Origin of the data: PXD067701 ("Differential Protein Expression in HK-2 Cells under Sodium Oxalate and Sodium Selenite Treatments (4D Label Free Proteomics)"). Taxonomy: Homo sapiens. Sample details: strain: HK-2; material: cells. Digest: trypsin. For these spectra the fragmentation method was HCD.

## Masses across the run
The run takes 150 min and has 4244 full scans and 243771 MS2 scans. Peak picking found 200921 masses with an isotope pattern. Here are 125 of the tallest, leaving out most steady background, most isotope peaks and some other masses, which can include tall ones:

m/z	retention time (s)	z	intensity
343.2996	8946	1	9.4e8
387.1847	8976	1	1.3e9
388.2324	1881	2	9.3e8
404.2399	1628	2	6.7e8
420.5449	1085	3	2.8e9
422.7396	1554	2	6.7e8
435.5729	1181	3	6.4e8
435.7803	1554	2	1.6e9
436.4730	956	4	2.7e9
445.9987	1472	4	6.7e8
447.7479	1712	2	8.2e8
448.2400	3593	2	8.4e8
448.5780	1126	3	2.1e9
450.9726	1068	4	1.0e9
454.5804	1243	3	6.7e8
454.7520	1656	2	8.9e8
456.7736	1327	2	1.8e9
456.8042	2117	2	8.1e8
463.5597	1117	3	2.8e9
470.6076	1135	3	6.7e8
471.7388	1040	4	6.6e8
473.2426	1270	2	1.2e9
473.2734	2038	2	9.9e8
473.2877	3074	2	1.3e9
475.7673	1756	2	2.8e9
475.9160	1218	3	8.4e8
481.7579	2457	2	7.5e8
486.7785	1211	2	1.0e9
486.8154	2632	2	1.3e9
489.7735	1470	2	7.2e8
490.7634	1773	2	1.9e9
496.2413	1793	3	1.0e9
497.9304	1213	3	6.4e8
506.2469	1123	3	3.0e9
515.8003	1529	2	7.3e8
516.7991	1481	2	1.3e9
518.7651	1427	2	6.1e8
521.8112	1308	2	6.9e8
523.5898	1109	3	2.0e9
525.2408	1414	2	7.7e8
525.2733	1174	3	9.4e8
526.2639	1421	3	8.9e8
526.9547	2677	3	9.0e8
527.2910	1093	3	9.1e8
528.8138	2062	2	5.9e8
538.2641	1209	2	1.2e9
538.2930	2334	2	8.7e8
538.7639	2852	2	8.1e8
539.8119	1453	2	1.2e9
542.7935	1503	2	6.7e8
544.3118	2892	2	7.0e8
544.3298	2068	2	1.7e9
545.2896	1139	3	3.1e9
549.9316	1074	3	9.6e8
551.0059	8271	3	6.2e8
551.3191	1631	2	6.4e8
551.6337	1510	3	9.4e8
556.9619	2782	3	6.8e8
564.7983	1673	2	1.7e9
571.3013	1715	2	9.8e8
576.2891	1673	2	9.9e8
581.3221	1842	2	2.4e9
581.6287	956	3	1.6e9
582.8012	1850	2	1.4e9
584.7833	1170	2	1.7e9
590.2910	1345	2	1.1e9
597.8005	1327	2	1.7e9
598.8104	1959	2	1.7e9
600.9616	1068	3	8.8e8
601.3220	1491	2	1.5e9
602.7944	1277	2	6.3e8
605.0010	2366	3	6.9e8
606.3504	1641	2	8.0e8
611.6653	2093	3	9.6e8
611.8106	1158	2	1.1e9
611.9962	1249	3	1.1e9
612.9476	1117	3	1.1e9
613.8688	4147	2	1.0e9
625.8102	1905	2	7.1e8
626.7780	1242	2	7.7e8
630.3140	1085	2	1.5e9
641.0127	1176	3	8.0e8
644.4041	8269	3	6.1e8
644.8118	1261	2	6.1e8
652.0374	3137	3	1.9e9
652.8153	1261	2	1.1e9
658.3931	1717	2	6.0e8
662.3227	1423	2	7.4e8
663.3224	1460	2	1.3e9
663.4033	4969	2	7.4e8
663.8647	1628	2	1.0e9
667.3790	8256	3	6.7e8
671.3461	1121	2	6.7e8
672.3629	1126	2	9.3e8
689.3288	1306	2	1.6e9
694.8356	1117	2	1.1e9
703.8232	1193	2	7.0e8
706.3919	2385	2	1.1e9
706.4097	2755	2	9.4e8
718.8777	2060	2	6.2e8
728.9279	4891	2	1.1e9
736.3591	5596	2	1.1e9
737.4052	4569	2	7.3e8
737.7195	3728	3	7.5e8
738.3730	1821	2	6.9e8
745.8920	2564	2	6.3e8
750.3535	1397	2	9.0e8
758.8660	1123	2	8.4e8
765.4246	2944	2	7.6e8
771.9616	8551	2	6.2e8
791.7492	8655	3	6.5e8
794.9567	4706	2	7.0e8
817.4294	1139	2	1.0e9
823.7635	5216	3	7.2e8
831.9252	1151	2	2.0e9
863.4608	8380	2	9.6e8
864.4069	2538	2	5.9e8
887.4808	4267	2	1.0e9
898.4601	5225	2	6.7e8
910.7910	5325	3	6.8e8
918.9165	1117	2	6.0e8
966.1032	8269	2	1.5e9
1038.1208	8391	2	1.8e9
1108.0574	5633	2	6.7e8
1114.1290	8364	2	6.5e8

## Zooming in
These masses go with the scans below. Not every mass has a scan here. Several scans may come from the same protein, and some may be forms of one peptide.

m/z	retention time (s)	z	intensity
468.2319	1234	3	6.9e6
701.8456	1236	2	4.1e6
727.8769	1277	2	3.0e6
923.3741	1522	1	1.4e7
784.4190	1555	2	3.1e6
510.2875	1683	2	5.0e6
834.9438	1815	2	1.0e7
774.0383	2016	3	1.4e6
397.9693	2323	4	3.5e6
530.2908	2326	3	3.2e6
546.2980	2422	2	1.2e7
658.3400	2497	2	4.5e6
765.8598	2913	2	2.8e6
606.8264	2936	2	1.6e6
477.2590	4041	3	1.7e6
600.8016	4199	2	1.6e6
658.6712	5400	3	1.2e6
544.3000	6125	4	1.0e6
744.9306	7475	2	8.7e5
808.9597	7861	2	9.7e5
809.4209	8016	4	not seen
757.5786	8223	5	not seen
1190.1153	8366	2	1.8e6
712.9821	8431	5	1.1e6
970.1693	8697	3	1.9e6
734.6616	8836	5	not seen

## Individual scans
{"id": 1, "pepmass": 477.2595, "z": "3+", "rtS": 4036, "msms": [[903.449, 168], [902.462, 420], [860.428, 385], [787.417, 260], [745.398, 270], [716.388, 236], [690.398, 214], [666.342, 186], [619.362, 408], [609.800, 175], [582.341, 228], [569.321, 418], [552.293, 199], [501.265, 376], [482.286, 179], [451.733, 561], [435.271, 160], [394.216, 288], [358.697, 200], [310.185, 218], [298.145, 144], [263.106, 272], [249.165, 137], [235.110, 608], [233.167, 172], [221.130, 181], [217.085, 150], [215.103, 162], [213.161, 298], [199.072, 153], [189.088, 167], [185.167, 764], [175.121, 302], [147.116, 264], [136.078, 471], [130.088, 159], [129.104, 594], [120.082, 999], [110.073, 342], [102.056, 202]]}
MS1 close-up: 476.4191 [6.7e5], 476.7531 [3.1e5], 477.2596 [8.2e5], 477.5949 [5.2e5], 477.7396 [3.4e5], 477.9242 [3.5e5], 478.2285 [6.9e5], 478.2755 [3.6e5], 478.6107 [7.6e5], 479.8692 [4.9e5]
Candidate sequences:
  ESVLVDAFSHVAR | 0.99
Assigned peaks: a(1) 102.056, imm(H) 110.073, imm(F) 120.082, y(1) 175.121, internal VL-CO 185.167, a(2) 189.088, b(2)-H2O 199.072, internal VL 213.161, internal VD 215.103, b(2) 217.085, internal FS 235.110, b(3)-H2O 298.145, y(6)++ 358.697, y(7)++ 394.216, y(8)++ 451.733, y(4) 482.286, y(9)++ 501.265, y(5)-NH3 552.293, y(5) 569.321, y(6) 716.388, y(7) 787.417, y(8) 902.462

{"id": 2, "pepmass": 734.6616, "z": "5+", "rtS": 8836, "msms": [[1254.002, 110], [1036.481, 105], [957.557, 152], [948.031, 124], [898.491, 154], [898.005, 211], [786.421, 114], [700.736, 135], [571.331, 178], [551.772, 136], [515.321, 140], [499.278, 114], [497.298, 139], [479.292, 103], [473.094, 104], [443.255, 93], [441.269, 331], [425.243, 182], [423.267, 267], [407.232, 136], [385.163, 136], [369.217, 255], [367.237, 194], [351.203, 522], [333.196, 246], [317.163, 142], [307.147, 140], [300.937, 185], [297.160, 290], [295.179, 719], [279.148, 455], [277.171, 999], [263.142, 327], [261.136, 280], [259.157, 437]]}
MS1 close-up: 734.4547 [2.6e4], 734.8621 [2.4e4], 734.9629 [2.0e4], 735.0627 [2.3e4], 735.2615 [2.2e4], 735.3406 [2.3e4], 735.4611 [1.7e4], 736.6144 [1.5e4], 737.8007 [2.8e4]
Candidate sequences: unassigned

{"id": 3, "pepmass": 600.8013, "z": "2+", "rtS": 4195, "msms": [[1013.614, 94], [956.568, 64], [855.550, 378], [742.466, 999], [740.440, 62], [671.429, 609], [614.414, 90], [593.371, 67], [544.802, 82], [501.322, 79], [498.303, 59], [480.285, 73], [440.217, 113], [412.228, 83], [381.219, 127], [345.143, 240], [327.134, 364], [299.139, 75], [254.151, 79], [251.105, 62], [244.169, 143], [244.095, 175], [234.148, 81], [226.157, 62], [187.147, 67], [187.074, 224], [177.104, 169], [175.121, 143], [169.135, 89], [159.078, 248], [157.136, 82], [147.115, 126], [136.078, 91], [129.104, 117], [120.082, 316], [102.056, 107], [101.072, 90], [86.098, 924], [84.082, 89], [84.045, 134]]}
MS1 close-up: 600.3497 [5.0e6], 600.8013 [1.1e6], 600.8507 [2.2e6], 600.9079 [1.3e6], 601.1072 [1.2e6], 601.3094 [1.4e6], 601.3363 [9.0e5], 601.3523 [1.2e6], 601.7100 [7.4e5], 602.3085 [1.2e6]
Candidate sequences:
  EDDTFLVFSK | 0.95
Assigned peaks: imm(E-H2O) 84.045, imm(K-NH3) 84.082, imm(L/I) 86.098, a(1) 102.056, imm(F) 120.082, y(1)-H2O 129.104, y(1) 147.115, y(2) 234.148, y(3) 381.219, y(4) 480.285, y(5) 593.371, y(6) 740.440

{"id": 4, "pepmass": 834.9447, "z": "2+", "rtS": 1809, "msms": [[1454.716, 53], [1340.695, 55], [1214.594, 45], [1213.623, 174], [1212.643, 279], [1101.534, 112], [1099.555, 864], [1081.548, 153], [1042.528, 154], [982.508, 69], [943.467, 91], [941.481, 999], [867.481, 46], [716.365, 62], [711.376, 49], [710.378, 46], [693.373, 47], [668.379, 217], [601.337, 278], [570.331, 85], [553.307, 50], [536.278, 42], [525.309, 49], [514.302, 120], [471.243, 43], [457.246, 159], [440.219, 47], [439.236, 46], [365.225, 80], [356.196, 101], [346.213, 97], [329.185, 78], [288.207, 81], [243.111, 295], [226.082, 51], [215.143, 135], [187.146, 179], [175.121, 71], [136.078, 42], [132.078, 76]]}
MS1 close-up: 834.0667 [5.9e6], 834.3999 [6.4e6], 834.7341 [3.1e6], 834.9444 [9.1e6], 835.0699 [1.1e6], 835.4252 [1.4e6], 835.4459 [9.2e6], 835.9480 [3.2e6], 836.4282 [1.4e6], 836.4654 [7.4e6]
Candidate sequences:
  TLNQLGTPQDSPELR | 0.99
Assigned peaks: y(1) 175.121, a(2) 187.146, b(2) 215.143, internal NQ 243.111, y(2) 288.207, b(3) 329.185, internal LNQ 356.196, b(4)-H2O 439.236, b(4)-NH3 440.219, b(4) 457.246, y(8)++ 471.243, y(4) 514.302, b(5)-NH3 553.307, b(5) 570.331, y(5) 601.337, b(7)-NH3 711.376, y(6) 716.365, y(8) 941.481, y(9) 1042.528, y(10)-H2O 1081.548, y(10) 1099.555, y(11) 1212.643, y(12) 1340.695

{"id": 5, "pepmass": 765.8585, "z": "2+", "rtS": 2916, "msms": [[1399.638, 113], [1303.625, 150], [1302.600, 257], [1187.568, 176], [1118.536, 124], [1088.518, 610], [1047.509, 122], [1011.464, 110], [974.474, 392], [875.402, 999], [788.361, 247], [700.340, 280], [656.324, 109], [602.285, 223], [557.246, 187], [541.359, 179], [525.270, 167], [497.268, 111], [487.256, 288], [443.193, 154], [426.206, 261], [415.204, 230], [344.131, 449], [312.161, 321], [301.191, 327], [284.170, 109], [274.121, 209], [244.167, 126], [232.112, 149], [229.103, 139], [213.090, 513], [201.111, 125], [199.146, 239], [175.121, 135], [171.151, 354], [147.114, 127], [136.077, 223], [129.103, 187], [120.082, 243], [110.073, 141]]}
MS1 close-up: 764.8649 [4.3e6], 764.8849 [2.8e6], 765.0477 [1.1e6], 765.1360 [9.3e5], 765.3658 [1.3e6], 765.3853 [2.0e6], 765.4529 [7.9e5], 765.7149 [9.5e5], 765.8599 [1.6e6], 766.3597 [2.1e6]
Candidate sequences:
  MPDVNVSWDGEGPK | 0.99
Assigned peaks: y(1)-H2O 129.103, y(1) 147.114, a(2) 201.111, internal PD 213.090, b(2) 229.103, y(2) 244.167, internal SW 274.121, y(3) 301.191, internal PDV 312.161, b(3) 344.131, a(4) 415.204, internal PDVN 426.206, b(4) 443.193, y(5) 487.256, internal PDVNV 525.270, b(5) 557.246, y(6) 602.285, b(6) 656.324, y(13)++ 700.340, y(7) 788.361, y(8) 875.402, y(9) 974.474, y(10) 1088.518, y(11) 1187.568, y(12) 1302.600, y(13) 1399.638

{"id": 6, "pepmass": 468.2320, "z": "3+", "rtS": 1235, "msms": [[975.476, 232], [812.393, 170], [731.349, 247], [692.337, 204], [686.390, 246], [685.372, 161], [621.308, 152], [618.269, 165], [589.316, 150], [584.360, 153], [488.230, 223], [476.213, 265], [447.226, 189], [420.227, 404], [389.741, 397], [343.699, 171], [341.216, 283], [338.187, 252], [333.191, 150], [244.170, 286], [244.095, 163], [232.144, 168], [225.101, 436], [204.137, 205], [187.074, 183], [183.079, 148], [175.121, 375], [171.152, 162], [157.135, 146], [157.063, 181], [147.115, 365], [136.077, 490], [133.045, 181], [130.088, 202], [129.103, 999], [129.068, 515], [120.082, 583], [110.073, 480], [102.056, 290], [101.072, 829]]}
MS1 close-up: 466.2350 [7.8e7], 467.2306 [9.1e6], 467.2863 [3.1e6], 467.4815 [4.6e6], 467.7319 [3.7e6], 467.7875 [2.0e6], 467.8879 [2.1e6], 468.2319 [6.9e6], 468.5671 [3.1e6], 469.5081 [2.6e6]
Candidate sequences:
  GADAIYDHINEGK | 0.99
Assigned peaks: a(2) 101.072, imm(E) 102.056, imm(H) 110.073, b(2) 129.068, y(1)-H2O 129.103, y(1)-NH3 130.088, imm(Y) 136.077, y(1) 147.115, y(2) 204.137, b(3) 244.095, y(4) 447.226, y(8)++ 488.230, y(7) 812.393, y(8) 975.476

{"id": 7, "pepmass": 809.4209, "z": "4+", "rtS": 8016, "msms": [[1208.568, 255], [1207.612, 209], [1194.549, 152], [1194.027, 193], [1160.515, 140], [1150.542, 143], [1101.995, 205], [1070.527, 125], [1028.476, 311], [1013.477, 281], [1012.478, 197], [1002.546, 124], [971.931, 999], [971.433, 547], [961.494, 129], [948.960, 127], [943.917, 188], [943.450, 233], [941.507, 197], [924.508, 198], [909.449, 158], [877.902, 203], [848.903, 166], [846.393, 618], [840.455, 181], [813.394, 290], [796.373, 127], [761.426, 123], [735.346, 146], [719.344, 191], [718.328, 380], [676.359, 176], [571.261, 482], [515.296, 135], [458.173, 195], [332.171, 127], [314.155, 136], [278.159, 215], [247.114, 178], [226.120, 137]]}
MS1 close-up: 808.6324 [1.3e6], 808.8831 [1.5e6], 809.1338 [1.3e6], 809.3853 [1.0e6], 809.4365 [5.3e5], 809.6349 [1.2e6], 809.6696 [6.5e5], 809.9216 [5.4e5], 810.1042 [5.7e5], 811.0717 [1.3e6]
Candidate sequences:
  VMASPLQITPQTATVAFDNVHFEYIEGQK | 0.90
Assigned peaks: y(13)++ 813.394, b(8) 840.455, y(14)++ 848.903, b(9) 941.507, y(16)++ 948.960, y(8) 1013.477, y(9) 1150.542

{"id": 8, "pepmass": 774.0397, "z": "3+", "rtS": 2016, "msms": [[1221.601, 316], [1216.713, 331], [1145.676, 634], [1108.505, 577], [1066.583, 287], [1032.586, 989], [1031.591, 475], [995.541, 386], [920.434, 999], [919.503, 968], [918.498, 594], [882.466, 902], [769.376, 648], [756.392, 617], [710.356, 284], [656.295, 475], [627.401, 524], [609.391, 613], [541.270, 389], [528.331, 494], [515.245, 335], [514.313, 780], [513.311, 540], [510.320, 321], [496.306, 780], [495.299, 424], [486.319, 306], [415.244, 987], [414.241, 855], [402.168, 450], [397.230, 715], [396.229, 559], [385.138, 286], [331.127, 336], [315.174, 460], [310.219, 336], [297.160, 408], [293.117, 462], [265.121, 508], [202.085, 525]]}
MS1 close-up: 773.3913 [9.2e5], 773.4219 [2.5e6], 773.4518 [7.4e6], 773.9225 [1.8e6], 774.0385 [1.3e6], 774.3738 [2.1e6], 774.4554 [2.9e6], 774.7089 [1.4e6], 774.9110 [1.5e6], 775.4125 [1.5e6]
Candidate sequences:
  YEEAEKDC(cam)TQAILLDGSYSK | 0.90
Assigned peaks: a(2) 265.121, b(2) 293.117, y(5) 541.270, y(6) 656.295, y(7) 769.376, y(8) 882.466, y(9) 995.541, y(10) 1066.583

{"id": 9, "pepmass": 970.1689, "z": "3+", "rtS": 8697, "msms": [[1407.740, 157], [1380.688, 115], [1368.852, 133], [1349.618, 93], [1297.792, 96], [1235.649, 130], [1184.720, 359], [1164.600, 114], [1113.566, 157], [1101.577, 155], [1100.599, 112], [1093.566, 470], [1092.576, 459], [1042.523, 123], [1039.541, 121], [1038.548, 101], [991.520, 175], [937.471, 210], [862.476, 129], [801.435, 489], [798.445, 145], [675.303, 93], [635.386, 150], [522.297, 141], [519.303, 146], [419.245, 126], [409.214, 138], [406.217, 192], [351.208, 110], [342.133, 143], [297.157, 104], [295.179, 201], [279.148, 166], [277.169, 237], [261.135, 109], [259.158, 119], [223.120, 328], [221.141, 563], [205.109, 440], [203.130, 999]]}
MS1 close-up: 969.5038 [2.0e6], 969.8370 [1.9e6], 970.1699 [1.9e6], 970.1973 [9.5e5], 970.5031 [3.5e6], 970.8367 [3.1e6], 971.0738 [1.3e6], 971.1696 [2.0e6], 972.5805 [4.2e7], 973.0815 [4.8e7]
Candidate sequences:
  DPPVILYDEATSSLDSITEETILGAMK | 0.90
Assigned peaks: y(2)-NH3 261.135, y(4) 406.217, b(4) 409.214, y(5) 519.303, b(5) 522.297, b(6) 635.386, b(7) 798.445, y(8) 862.476, y(9) 991.520, b(9) 1042.523, y(10) 1092.576, b(10) 1113.566, y(13) 1407.740

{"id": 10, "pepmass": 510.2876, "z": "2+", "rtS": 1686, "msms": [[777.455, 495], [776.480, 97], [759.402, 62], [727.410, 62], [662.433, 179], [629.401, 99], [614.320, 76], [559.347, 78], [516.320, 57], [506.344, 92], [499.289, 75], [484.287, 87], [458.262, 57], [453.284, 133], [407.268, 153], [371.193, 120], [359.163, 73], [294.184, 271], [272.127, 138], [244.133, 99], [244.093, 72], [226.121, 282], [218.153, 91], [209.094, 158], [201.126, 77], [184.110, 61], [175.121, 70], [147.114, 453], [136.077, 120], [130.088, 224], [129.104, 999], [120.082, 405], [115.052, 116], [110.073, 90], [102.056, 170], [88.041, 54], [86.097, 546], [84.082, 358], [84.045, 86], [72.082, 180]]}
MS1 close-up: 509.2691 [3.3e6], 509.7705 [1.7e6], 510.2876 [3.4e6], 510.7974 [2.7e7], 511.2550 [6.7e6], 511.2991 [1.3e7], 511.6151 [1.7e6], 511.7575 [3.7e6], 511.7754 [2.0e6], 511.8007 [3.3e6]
Candidate sequences:
  GGEFIQQLK | 0.99
Assigned peaks: imm(E-H2O) 84.045, imm(K-NH3) 84.082, imm(L/I) 86.097, imm(E) 102.056, b(2) 115.052, imm(F) 120.082, y(1)-H2O 129.104, y(1)-NH3 130.088, y(1) 147.114, b(3) 244.093, y(4)-NH3 499.289, y(4) 516.320, y(5) 629.401, y(6) 776.480

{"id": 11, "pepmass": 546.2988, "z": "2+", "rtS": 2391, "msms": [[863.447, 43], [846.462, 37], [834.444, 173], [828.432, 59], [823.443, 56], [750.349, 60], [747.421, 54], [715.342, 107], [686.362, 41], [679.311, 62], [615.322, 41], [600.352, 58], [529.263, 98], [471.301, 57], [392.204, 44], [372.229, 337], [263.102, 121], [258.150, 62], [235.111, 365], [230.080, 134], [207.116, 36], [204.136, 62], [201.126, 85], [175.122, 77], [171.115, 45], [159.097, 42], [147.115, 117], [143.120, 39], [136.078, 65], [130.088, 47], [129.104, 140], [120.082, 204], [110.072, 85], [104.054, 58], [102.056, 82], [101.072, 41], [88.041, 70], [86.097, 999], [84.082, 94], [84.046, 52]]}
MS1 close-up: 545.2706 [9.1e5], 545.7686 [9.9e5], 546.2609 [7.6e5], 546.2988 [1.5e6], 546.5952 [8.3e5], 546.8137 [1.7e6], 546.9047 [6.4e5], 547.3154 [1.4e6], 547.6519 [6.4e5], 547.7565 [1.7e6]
Candidate sequences:
  SGISFEVPAGK | 0.99
Assigned peaks: imm(E-H2O) 84.046, imm(K-NH3) 84.082, imm(L/I) 86.097, imm(E) 102.056, imm(F) 120.082, y(1)-H2O 129.104, y(1)-NH3 130.088, internal GI-CO 143.120, y(1) 147.115, internal GI 171.115, internal IS 201.126, y(2) 204.136, internal SF-CO 207.116, internal SF 235.111, b(3) 258.150, y(4) 372.229, y(5) 471.301, y(6) 600.352, y(7) 747.421, y(8) 834.444

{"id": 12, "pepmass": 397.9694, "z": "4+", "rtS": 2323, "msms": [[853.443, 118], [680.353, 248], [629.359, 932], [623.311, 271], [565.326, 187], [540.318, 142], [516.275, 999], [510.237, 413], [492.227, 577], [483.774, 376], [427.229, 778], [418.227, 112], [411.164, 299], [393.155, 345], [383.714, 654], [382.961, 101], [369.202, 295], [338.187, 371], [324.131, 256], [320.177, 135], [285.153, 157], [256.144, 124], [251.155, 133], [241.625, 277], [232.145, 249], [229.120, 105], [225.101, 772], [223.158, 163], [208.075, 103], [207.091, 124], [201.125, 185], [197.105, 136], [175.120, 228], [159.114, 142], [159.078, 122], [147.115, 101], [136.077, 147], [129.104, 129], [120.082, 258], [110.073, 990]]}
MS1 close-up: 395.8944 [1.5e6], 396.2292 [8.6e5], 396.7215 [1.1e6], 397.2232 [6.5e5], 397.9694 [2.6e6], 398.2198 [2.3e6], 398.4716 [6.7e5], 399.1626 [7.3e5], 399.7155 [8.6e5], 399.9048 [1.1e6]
Candidate sequences:
  DAHSVLLSHIFHGR | 0.99
Assigned peaks: imm(H) 110.073, imm(F) 120.082, a(2) 159.078, y(1) 175.120, internal HS-CO 197.105, internal LS 201.125, internal HS-H2O 207.091, internal HI-CO 223.158, internal HS 225.101, y(2) 232.145, internal HI 251.155, y(6)+++ 256.144, y(7)+++ 285.153, b(3) 324.131, internal LSH 338.187, y(3) 369.202, y(6)++ 383.714, b(4)-H2O 393.155, b(4) 411.164, y(7)-H2O++ 418.227, y(7)++ 427.229, y(8)++ 483.774, b(5)-H2O 492.227, b(5) 510.237, y(4) 516.275, y(9)++ 540.318, b(6) 623.311, y(5) 629.359, y(7) 853.443

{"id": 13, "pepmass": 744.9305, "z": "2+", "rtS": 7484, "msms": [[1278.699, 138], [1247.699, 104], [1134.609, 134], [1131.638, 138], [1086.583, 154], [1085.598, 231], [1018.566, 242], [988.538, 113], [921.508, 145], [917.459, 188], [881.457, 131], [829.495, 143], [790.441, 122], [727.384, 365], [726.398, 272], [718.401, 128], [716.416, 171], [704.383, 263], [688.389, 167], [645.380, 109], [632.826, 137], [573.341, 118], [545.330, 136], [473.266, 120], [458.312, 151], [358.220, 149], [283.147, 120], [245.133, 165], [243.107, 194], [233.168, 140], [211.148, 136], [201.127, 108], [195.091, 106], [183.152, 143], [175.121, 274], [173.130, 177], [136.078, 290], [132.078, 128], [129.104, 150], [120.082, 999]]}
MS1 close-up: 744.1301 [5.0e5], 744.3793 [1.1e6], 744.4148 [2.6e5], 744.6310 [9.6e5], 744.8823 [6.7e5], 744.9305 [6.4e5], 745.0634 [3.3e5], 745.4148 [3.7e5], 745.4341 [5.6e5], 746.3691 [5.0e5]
Candidate sequences:
  LPFIDISVAVATDK | 0.80
Assigned peaks: imm(F) 120.082, y(1)-H2O 129.104, a(2) 183.152, b(2) 211.148, b(3) 358.220, y(13)++ 688.389, y(8) 790.441, y(10) 1018.566, y(11) 1131.638, y(12) 1278.699

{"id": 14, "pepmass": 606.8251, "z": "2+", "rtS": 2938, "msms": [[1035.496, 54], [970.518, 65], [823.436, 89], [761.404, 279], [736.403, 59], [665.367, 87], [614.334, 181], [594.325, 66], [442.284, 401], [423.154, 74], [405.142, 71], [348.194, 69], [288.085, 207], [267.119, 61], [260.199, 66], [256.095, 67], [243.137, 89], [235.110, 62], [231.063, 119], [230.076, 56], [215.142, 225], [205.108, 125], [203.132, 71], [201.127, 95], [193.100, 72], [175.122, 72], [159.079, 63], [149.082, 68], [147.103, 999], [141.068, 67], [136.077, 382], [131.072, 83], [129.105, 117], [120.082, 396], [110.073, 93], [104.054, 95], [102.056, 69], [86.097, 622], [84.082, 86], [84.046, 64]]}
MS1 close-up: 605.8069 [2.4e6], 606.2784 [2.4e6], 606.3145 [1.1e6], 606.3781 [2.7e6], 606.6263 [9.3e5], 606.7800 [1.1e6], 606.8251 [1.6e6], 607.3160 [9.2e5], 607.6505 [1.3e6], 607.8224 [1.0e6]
Candidate sequences:
  EIFSAAGAAFTK | 0.80
Assigned peaks: imm(E-H2O) 84.046, imm(K-NH3) 84.082, imm(L/I) 86.097, a(1) 102.056, imm(F) 120.082, y(1)-H2O 129.105, a(2) 215.142, b(2) 243.137, internal IFS 348.194, y(6) 594.325, y(7) 665.367, y(8) 736.403, y(9) 823.436, y(10) 970.518

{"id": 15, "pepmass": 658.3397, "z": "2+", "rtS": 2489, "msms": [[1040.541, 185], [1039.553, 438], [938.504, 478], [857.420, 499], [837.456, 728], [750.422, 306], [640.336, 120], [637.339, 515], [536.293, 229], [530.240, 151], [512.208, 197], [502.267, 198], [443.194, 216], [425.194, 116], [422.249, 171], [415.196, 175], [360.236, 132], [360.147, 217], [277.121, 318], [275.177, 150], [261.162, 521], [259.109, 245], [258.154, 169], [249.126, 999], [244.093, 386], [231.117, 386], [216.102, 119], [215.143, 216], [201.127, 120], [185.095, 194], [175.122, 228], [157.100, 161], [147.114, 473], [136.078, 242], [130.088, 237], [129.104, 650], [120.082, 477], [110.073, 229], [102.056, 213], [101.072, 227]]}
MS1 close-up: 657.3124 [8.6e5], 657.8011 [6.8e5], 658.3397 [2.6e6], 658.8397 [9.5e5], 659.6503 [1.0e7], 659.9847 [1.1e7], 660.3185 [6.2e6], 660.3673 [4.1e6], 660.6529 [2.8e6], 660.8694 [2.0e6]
Candidate sequences:
  EFTTSLTNFQK | 0.99
Assigned peaks: imm(Q) 101.072, a(1) 102.056, imm(F) 120.082, y(1)-H2O 129.104, y(1)-NH3 130.088, y(1) 147.114, internal SL 201.127, internal LT 215.143, internal TN 216.102, a(2) 249.126, b(2)-H2O 259.109, y(2) 275.177, b(2) 277.121, y(3) 422.249, y(4) 536.293, y(5) 637.339, y(6) 750.422, y(7) 837.456, y(8) 938.504, y(9) 1039.553

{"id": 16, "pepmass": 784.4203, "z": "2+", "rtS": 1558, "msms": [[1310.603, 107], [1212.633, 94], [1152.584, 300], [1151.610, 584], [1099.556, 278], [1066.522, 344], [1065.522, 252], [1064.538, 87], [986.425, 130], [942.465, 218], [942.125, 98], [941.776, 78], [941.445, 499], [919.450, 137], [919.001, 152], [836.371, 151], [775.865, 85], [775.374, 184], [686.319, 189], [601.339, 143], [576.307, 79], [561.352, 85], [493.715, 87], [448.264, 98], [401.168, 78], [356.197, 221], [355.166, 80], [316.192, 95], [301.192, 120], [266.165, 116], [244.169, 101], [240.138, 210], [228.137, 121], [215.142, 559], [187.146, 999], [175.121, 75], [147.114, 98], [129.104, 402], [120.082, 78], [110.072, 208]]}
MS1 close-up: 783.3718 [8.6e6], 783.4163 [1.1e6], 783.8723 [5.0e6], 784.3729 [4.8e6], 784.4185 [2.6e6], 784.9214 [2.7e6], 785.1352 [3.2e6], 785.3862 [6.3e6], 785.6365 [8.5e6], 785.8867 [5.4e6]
Relative to scan 4, the neutral mass is about 101.05 Da lighter. Recurring here: that scan's y(1), y(5), y(10) and y(11). Moved by the same mass: scan 4's b(3) to 228.137 (b(2) here), b(4) to 356.197 (b(3) here).
Candidate sequences:
  LNQLGTPQDSPELR | 0.80
Assigned peaks: y(1) 175.121, b(2) 228.137, b(3) 356.197, y(5) 601.339, y(10) 1099.556, y(11) 1212.633

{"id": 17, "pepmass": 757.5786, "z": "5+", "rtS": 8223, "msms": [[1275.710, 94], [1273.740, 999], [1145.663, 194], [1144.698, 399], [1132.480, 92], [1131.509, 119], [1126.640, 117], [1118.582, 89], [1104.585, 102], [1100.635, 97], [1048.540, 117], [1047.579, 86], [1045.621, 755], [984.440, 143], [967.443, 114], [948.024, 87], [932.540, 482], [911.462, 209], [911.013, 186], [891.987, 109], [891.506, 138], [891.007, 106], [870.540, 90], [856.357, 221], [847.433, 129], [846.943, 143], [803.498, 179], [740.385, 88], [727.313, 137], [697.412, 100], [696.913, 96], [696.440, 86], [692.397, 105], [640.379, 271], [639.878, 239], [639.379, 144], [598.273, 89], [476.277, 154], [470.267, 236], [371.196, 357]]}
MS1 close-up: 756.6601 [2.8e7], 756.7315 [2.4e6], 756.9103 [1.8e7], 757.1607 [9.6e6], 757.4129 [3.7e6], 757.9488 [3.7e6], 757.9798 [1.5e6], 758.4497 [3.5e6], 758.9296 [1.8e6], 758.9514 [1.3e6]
Candidate sequences:
  VVLEKPFGHDHFSAQQLATELGTFFQEEEMYR | 0.60
Assigned peaks: y(4) 598.273, y(5) 727.313, b(15)++ 846.943, y(6) 856.357, b(10)-H2O 1104.585

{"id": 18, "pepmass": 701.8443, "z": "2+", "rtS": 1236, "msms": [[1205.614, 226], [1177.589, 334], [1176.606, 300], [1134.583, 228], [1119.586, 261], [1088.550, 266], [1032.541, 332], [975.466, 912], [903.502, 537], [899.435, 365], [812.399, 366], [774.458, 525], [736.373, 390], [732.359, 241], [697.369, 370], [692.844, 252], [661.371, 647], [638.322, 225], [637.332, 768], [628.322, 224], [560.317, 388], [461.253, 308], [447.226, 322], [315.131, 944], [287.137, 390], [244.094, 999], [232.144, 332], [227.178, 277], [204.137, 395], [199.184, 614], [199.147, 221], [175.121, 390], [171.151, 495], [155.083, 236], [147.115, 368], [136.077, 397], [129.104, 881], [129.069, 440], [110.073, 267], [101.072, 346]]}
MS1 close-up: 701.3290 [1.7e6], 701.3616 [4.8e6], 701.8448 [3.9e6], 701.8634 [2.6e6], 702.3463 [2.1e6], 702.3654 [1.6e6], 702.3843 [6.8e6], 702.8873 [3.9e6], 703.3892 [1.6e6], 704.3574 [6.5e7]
Same neutral mass as scan 6, in a different charge state and at about the same time. The peaks in common include scan 6's b(2), b(3), y(1), y(2), y(4), y(7) and y(8).
Candidate sequences:
  GADAIYDHINEGK | 0.99
Assigned peaks: a(2) 101.072, imm(H) 110.073, b(2) 129.069, y(1)-H2O 129.104, imm(Y) 136.077, y(1) 147.115, y(2) 204.137, b(3) 244.094, a(4) 287.137, b(4) 315.131, y(4) 447.226, y(5) 560.317, precursor-H2O++ 692.844, y(6) 697.369, y(7) 812.399, y(8) 975.466, y(9) 1088.550

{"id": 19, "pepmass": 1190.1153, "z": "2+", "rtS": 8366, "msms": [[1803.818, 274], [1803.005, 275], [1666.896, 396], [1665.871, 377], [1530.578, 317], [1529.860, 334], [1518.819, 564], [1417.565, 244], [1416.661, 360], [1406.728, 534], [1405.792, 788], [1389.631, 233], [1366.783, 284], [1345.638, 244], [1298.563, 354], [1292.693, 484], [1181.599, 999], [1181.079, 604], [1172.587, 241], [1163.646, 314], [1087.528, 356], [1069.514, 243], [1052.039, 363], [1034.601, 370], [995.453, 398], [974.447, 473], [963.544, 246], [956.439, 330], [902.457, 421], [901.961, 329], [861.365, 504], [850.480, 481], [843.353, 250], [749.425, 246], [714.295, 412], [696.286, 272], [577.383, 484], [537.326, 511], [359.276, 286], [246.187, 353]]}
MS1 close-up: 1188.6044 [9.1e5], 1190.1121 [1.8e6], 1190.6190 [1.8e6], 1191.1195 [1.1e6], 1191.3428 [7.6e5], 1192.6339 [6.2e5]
Candidate sequences:
  EFN(deam)GQHFILEEAITGDFALVK | 0.90
Assigned peaks: y(2) 246.187, y(3) 359.276, y(5) 577.383, b(6)-H2O 696.286, b(6) 714.295, y(7) 749.425, b(7)-H2O 843.353, y(8) 850.480, b(7) 861.365, b(8)-H2O 956.439, b(8) 974.447, y(10) 1034.601, y(19)++ 1052.039, b(9)-H2O 1069.514, b(9) 1087.528, y(11) 1163.646, precursor-NH3++ 1181.599, y(12) 1292.693, b(11) 1345.638, y(13) 1405.792, b(12) 1416.661, y(16) 1803.005

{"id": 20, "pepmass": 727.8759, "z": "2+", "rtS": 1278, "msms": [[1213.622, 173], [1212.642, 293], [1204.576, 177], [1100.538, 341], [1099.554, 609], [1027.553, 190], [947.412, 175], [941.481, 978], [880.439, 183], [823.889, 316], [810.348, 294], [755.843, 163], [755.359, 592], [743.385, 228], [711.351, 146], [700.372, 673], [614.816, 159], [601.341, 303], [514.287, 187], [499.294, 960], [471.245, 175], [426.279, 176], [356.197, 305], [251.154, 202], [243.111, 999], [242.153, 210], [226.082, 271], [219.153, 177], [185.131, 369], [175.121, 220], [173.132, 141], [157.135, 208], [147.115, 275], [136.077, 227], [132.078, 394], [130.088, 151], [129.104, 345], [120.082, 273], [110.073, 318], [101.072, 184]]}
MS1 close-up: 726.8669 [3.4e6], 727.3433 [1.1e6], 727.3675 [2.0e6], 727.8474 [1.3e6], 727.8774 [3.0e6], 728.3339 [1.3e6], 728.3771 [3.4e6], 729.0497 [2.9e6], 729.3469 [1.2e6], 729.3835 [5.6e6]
Against scan 4, this peptide measures about 214.14 Da lighter. The peaks in common include that scan's y(1), y(5), y(8), y(8)++, y(10) and y(11). Moved by the same mass: scan 4's b(4) to 243.111 (b(2) here), b(5) to 356.197 (b(3) here).
Candidate sequences:
  NQLGTPQDSPELR | 0.90
Assigned peaks: imm(Q) 101.072, y(1) 175.121, b(2)-NH3 226.082, b(2) 243.111, b(3) 356.197, y(8)++ 471.245, y(5) 601.341, y(8) 941.481, y(10) 1099.554, y(11) 1212.642

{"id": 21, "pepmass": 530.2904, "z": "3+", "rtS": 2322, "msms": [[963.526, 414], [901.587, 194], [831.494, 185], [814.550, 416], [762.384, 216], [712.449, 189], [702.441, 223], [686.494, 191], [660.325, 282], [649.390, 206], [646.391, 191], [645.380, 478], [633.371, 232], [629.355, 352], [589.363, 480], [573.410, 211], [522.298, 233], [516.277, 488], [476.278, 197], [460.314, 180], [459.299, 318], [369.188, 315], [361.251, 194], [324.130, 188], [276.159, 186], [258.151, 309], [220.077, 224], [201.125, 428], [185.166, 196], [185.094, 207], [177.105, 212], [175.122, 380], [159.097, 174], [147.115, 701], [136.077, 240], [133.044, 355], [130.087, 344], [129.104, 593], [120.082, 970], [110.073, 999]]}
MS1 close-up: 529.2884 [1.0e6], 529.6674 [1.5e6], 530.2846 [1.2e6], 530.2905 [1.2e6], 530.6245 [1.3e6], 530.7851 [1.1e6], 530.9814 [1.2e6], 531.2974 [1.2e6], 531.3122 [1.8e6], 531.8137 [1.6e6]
Same neutral mass as scan 12, at another charge and at about the same time. The peaks in common include scan 12's b(3), y(1), y(4) and y(5).
Candidate sequences:
  DAHSVLLSHIFHGR | 0.65
Assigned peaks: imm(H) 110.073, imm(F) 120.082, y(1) 175.122, b(3) 324.130, y(4) 516.277, y(5) 629.355, y(11)++ 633.371

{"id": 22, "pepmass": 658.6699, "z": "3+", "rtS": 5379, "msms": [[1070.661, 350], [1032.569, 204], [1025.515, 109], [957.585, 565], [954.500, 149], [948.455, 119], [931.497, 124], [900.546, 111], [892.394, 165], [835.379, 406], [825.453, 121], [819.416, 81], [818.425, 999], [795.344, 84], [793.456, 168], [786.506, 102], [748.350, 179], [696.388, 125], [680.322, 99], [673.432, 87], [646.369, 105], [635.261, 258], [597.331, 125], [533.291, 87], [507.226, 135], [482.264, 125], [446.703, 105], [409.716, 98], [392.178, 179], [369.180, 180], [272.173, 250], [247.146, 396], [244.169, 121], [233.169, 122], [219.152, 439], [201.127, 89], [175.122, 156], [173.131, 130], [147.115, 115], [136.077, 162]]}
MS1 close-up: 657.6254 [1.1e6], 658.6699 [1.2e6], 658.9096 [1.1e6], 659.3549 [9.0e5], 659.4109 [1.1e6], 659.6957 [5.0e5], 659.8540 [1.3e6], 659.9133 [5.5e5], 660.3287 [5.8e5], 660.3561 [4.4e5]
Candidate sequences:
  VPTDLAVEEALSLQDGC(cam)R with an M+1 precursor | 0.90
Assigned peaks: y(1) 175.122, y(3) 392.178, b(6) 597.331, y(5) 635.261, y(12)-NH3++ 680.322, b(7) 696.388, y(6) 748.350, b(8) 825.453, y(7) 835.379, y(8) 948.455, b(9) 954.500, b(10) 1025.515

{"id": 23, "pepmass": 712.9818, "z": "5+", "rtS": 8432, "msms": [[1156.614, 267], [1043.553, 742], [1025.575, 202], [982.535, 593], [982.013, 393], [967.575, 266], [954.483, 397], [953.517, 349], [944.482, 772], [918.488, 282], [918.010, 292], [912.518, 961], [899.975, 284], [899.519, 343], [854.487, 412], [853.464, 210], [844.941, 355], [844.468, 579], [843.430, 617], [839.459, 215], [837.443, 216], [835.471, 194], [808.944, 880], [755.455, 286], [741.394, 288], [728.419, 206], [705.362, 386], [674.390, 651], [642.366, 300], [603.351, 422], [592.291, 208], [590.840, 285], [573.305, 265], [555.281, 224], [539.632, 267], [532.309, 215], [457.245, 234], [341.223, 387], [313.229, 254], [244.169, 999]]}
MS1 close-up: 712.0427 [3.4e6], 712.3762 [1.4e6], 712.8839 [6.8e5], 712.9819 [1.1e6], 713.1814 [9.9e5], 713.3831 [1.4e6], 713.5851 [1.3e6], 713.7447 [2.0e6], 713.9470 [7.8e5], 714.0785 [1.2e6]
Candidate sequences:
  AAETTVVEVEEIVDIGAFAPEDIHIPQIYVHR | 0.60
Assigned peaks: y(13)+++ 539.632, b(6)-H2O 555.281, y(13)++ 808.944, y(14)++ 844.468, y(7) 912.518, y(16)++ 953.517

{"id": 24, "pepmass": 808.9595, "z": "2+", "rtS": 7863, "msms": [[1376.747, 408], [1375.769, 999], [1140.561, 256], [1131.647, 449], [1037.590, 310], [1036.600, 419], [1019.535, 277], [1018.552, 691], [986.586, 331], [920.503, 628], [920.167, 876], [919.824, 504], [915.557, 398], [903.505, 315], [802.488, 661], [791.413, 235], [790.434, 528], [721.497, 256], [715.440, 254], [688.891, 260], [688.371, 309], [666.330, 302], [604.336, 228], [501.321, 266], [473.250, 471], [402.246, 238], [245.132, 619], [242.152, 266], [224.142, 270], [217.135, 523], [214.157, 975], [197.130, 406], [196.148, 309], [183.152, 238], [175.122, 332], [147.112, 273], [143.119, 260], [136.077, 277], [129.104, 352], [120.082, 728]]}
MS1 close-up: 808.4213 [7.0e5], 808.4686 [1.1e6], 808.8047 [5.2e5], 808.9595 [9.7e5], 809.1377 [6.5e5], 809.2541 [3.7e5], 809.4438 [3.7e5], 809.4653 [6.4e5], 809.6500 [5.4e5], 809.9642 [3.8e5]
Candidate sequences:
  QLPFIDISVAVATDK | 0.99
Assigned peaks: imm(F) 120.082, y(1)-H2O 129.104, y(1) 147.112, a(2) 214.157, b(2)-H2O 224.142, b(2) 242.152, y(6) 604.336, y(13)++ 688.371, y(8) 790.434, y(9) 903.505, y(10) 1018.552, y(11) 1131.647, y(13) 1375.769

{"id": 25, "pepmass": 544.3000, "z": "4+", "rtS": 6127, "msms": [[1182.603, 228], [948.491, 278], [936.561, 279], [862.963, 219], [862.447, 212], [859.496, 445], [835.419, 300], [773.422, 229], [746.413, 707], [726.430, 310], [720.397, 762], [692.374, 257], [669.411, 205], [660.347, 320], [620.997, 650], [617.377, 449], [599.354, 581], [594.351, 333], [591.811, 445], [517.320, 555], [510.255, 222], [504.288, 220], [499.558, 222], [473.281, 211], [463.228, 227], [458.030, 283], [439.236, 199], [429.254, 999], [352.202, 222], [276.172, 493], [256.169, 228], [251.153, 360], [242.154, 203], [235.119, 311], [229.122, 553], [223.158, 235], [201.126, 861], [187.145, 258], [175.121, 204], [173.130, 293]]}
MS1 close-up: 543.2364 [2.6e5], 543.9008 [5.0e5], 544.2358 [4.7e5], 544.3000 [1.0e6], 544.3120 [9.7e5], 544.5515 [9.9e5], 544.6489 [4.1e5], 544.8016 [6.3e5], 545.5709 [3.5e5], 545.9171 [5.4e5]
Candidate sequences:
  VTIHLEDLAPHLDPLAYEK | 0.99
Assigned peaks: a(2) 173.130, b(2) 201.126, internal PHLD 463.228, y(4) 510.255, y(10)++ 591.811, y(16)+++ 620.997, y(18)+++ 692.374, y(6) 720.397, y(7) 835.419, y(15)++ 862.447, y(8) 948.491, y(10) 1182.603

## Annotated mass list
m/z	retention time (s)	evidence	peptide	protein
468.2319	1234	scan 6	GADAIYDHINEGK	UQCR10
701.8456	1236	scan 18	GADAIYDHINEGK	UQCR10
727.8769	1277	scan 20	NQLGTPQDSPELR	STX7
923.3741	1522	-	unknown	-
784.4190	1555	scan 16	LNQLGTPQDSPELR (uncertain)	STX7, if the peptide is right
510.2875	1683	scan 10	GGEFIQQLK	RPRD1B
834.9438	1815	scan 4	TLNQLGTPQDSPELR	STX7
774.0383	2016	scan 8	YEEAEKDC(cam)TQAILLDGSYSK	RPAP3
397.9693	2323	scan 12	DAHSVLLSHIFHGR	H6PD
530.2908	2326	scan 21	DAHSVLLSHIFHGR (uncertain)	H6PD, if the peptide is right
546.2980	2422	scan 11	SGISFEVPAGK	ABCB7
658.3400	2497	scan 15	EFTTSLTNFQK	STX7
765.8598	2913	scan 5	MPDVNVSWDGEGPK	PDHX
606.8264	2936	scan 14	EIFSAAGAAFTK (uncertain)	BACC1, if the peptide is right
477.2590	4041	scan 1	ESVLVDAFSHVAR	RPRD1B
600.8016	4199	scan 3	EDDTFLVFSK	NLN
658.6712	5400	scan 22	VPTDLAVEEALSLQDGC(cam)R with an M+1 precursor	SYNE1
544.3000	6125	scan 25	VTIHLEDLAPHLDPLAYEK	SYNE1
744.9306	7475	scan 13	LPFIDISVAVATDK (uncertain)	PDHX, if the peptide is right
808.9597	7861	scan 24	QLPFIDISVAVATDK	PDHX
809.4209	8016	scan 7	VMASPLQITPQTATVAFDNVHFEYIEGQK	ABCB7
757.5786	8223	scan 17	VVLEKPFGHDHFSAQQLATELGTFFQEEEMYR (uncertain)	H6PD, if the peptide is right
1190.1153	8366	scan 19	EFN(deam)GQHFILEEAITGDFALVK	OXCT1
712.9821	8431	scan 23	AAETTVVEVEEIVDIGAFAPEDIHIPQIYVHR (uncertain)	OXCT1, if the peptide is right
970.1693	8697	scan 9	DPPVILYDEATSSLDSITEETILGAMK	ABCB7
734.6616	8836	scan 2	unknown	-

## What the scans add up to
- Scans 1 and 10: 2 peptides of Regulation of nuclear pre-mRNA domain-containing protein 1B (RPRD1B, Q9NQG5). These scans cover residues 82-94 and 118-126 of its 326 residues.
- Scans 4, 15 and 20: 3 peptides of Syntaxin-7 (STX7, O15400). These scans cover residues 35-49 and 96-106 of its 261 residues. Scan 16 may belong here too.
- Scans 5 and 24: 2 peptides of Pyruvate dehydrogenase protein X component, mitochondrial (PDHX, O00330). These scans cover residues 343-371 of its 501 residues. Scan 13 may belong here too.
- Scans 7, 9 and 11: 3 peptides of Iron-sulfur clusters transporter ABCB7, mitochondrial (ABCB7, O75027). These scans cover residues 458-486, 489-499 and 626-652 of its 752 residues.
- Scans 22 and 25: 2 peptides of Nesprin-1 (SYNE1, Q8NF91). These scans cover residues 4700-4717 and 4835-4853 of its 8797 residues.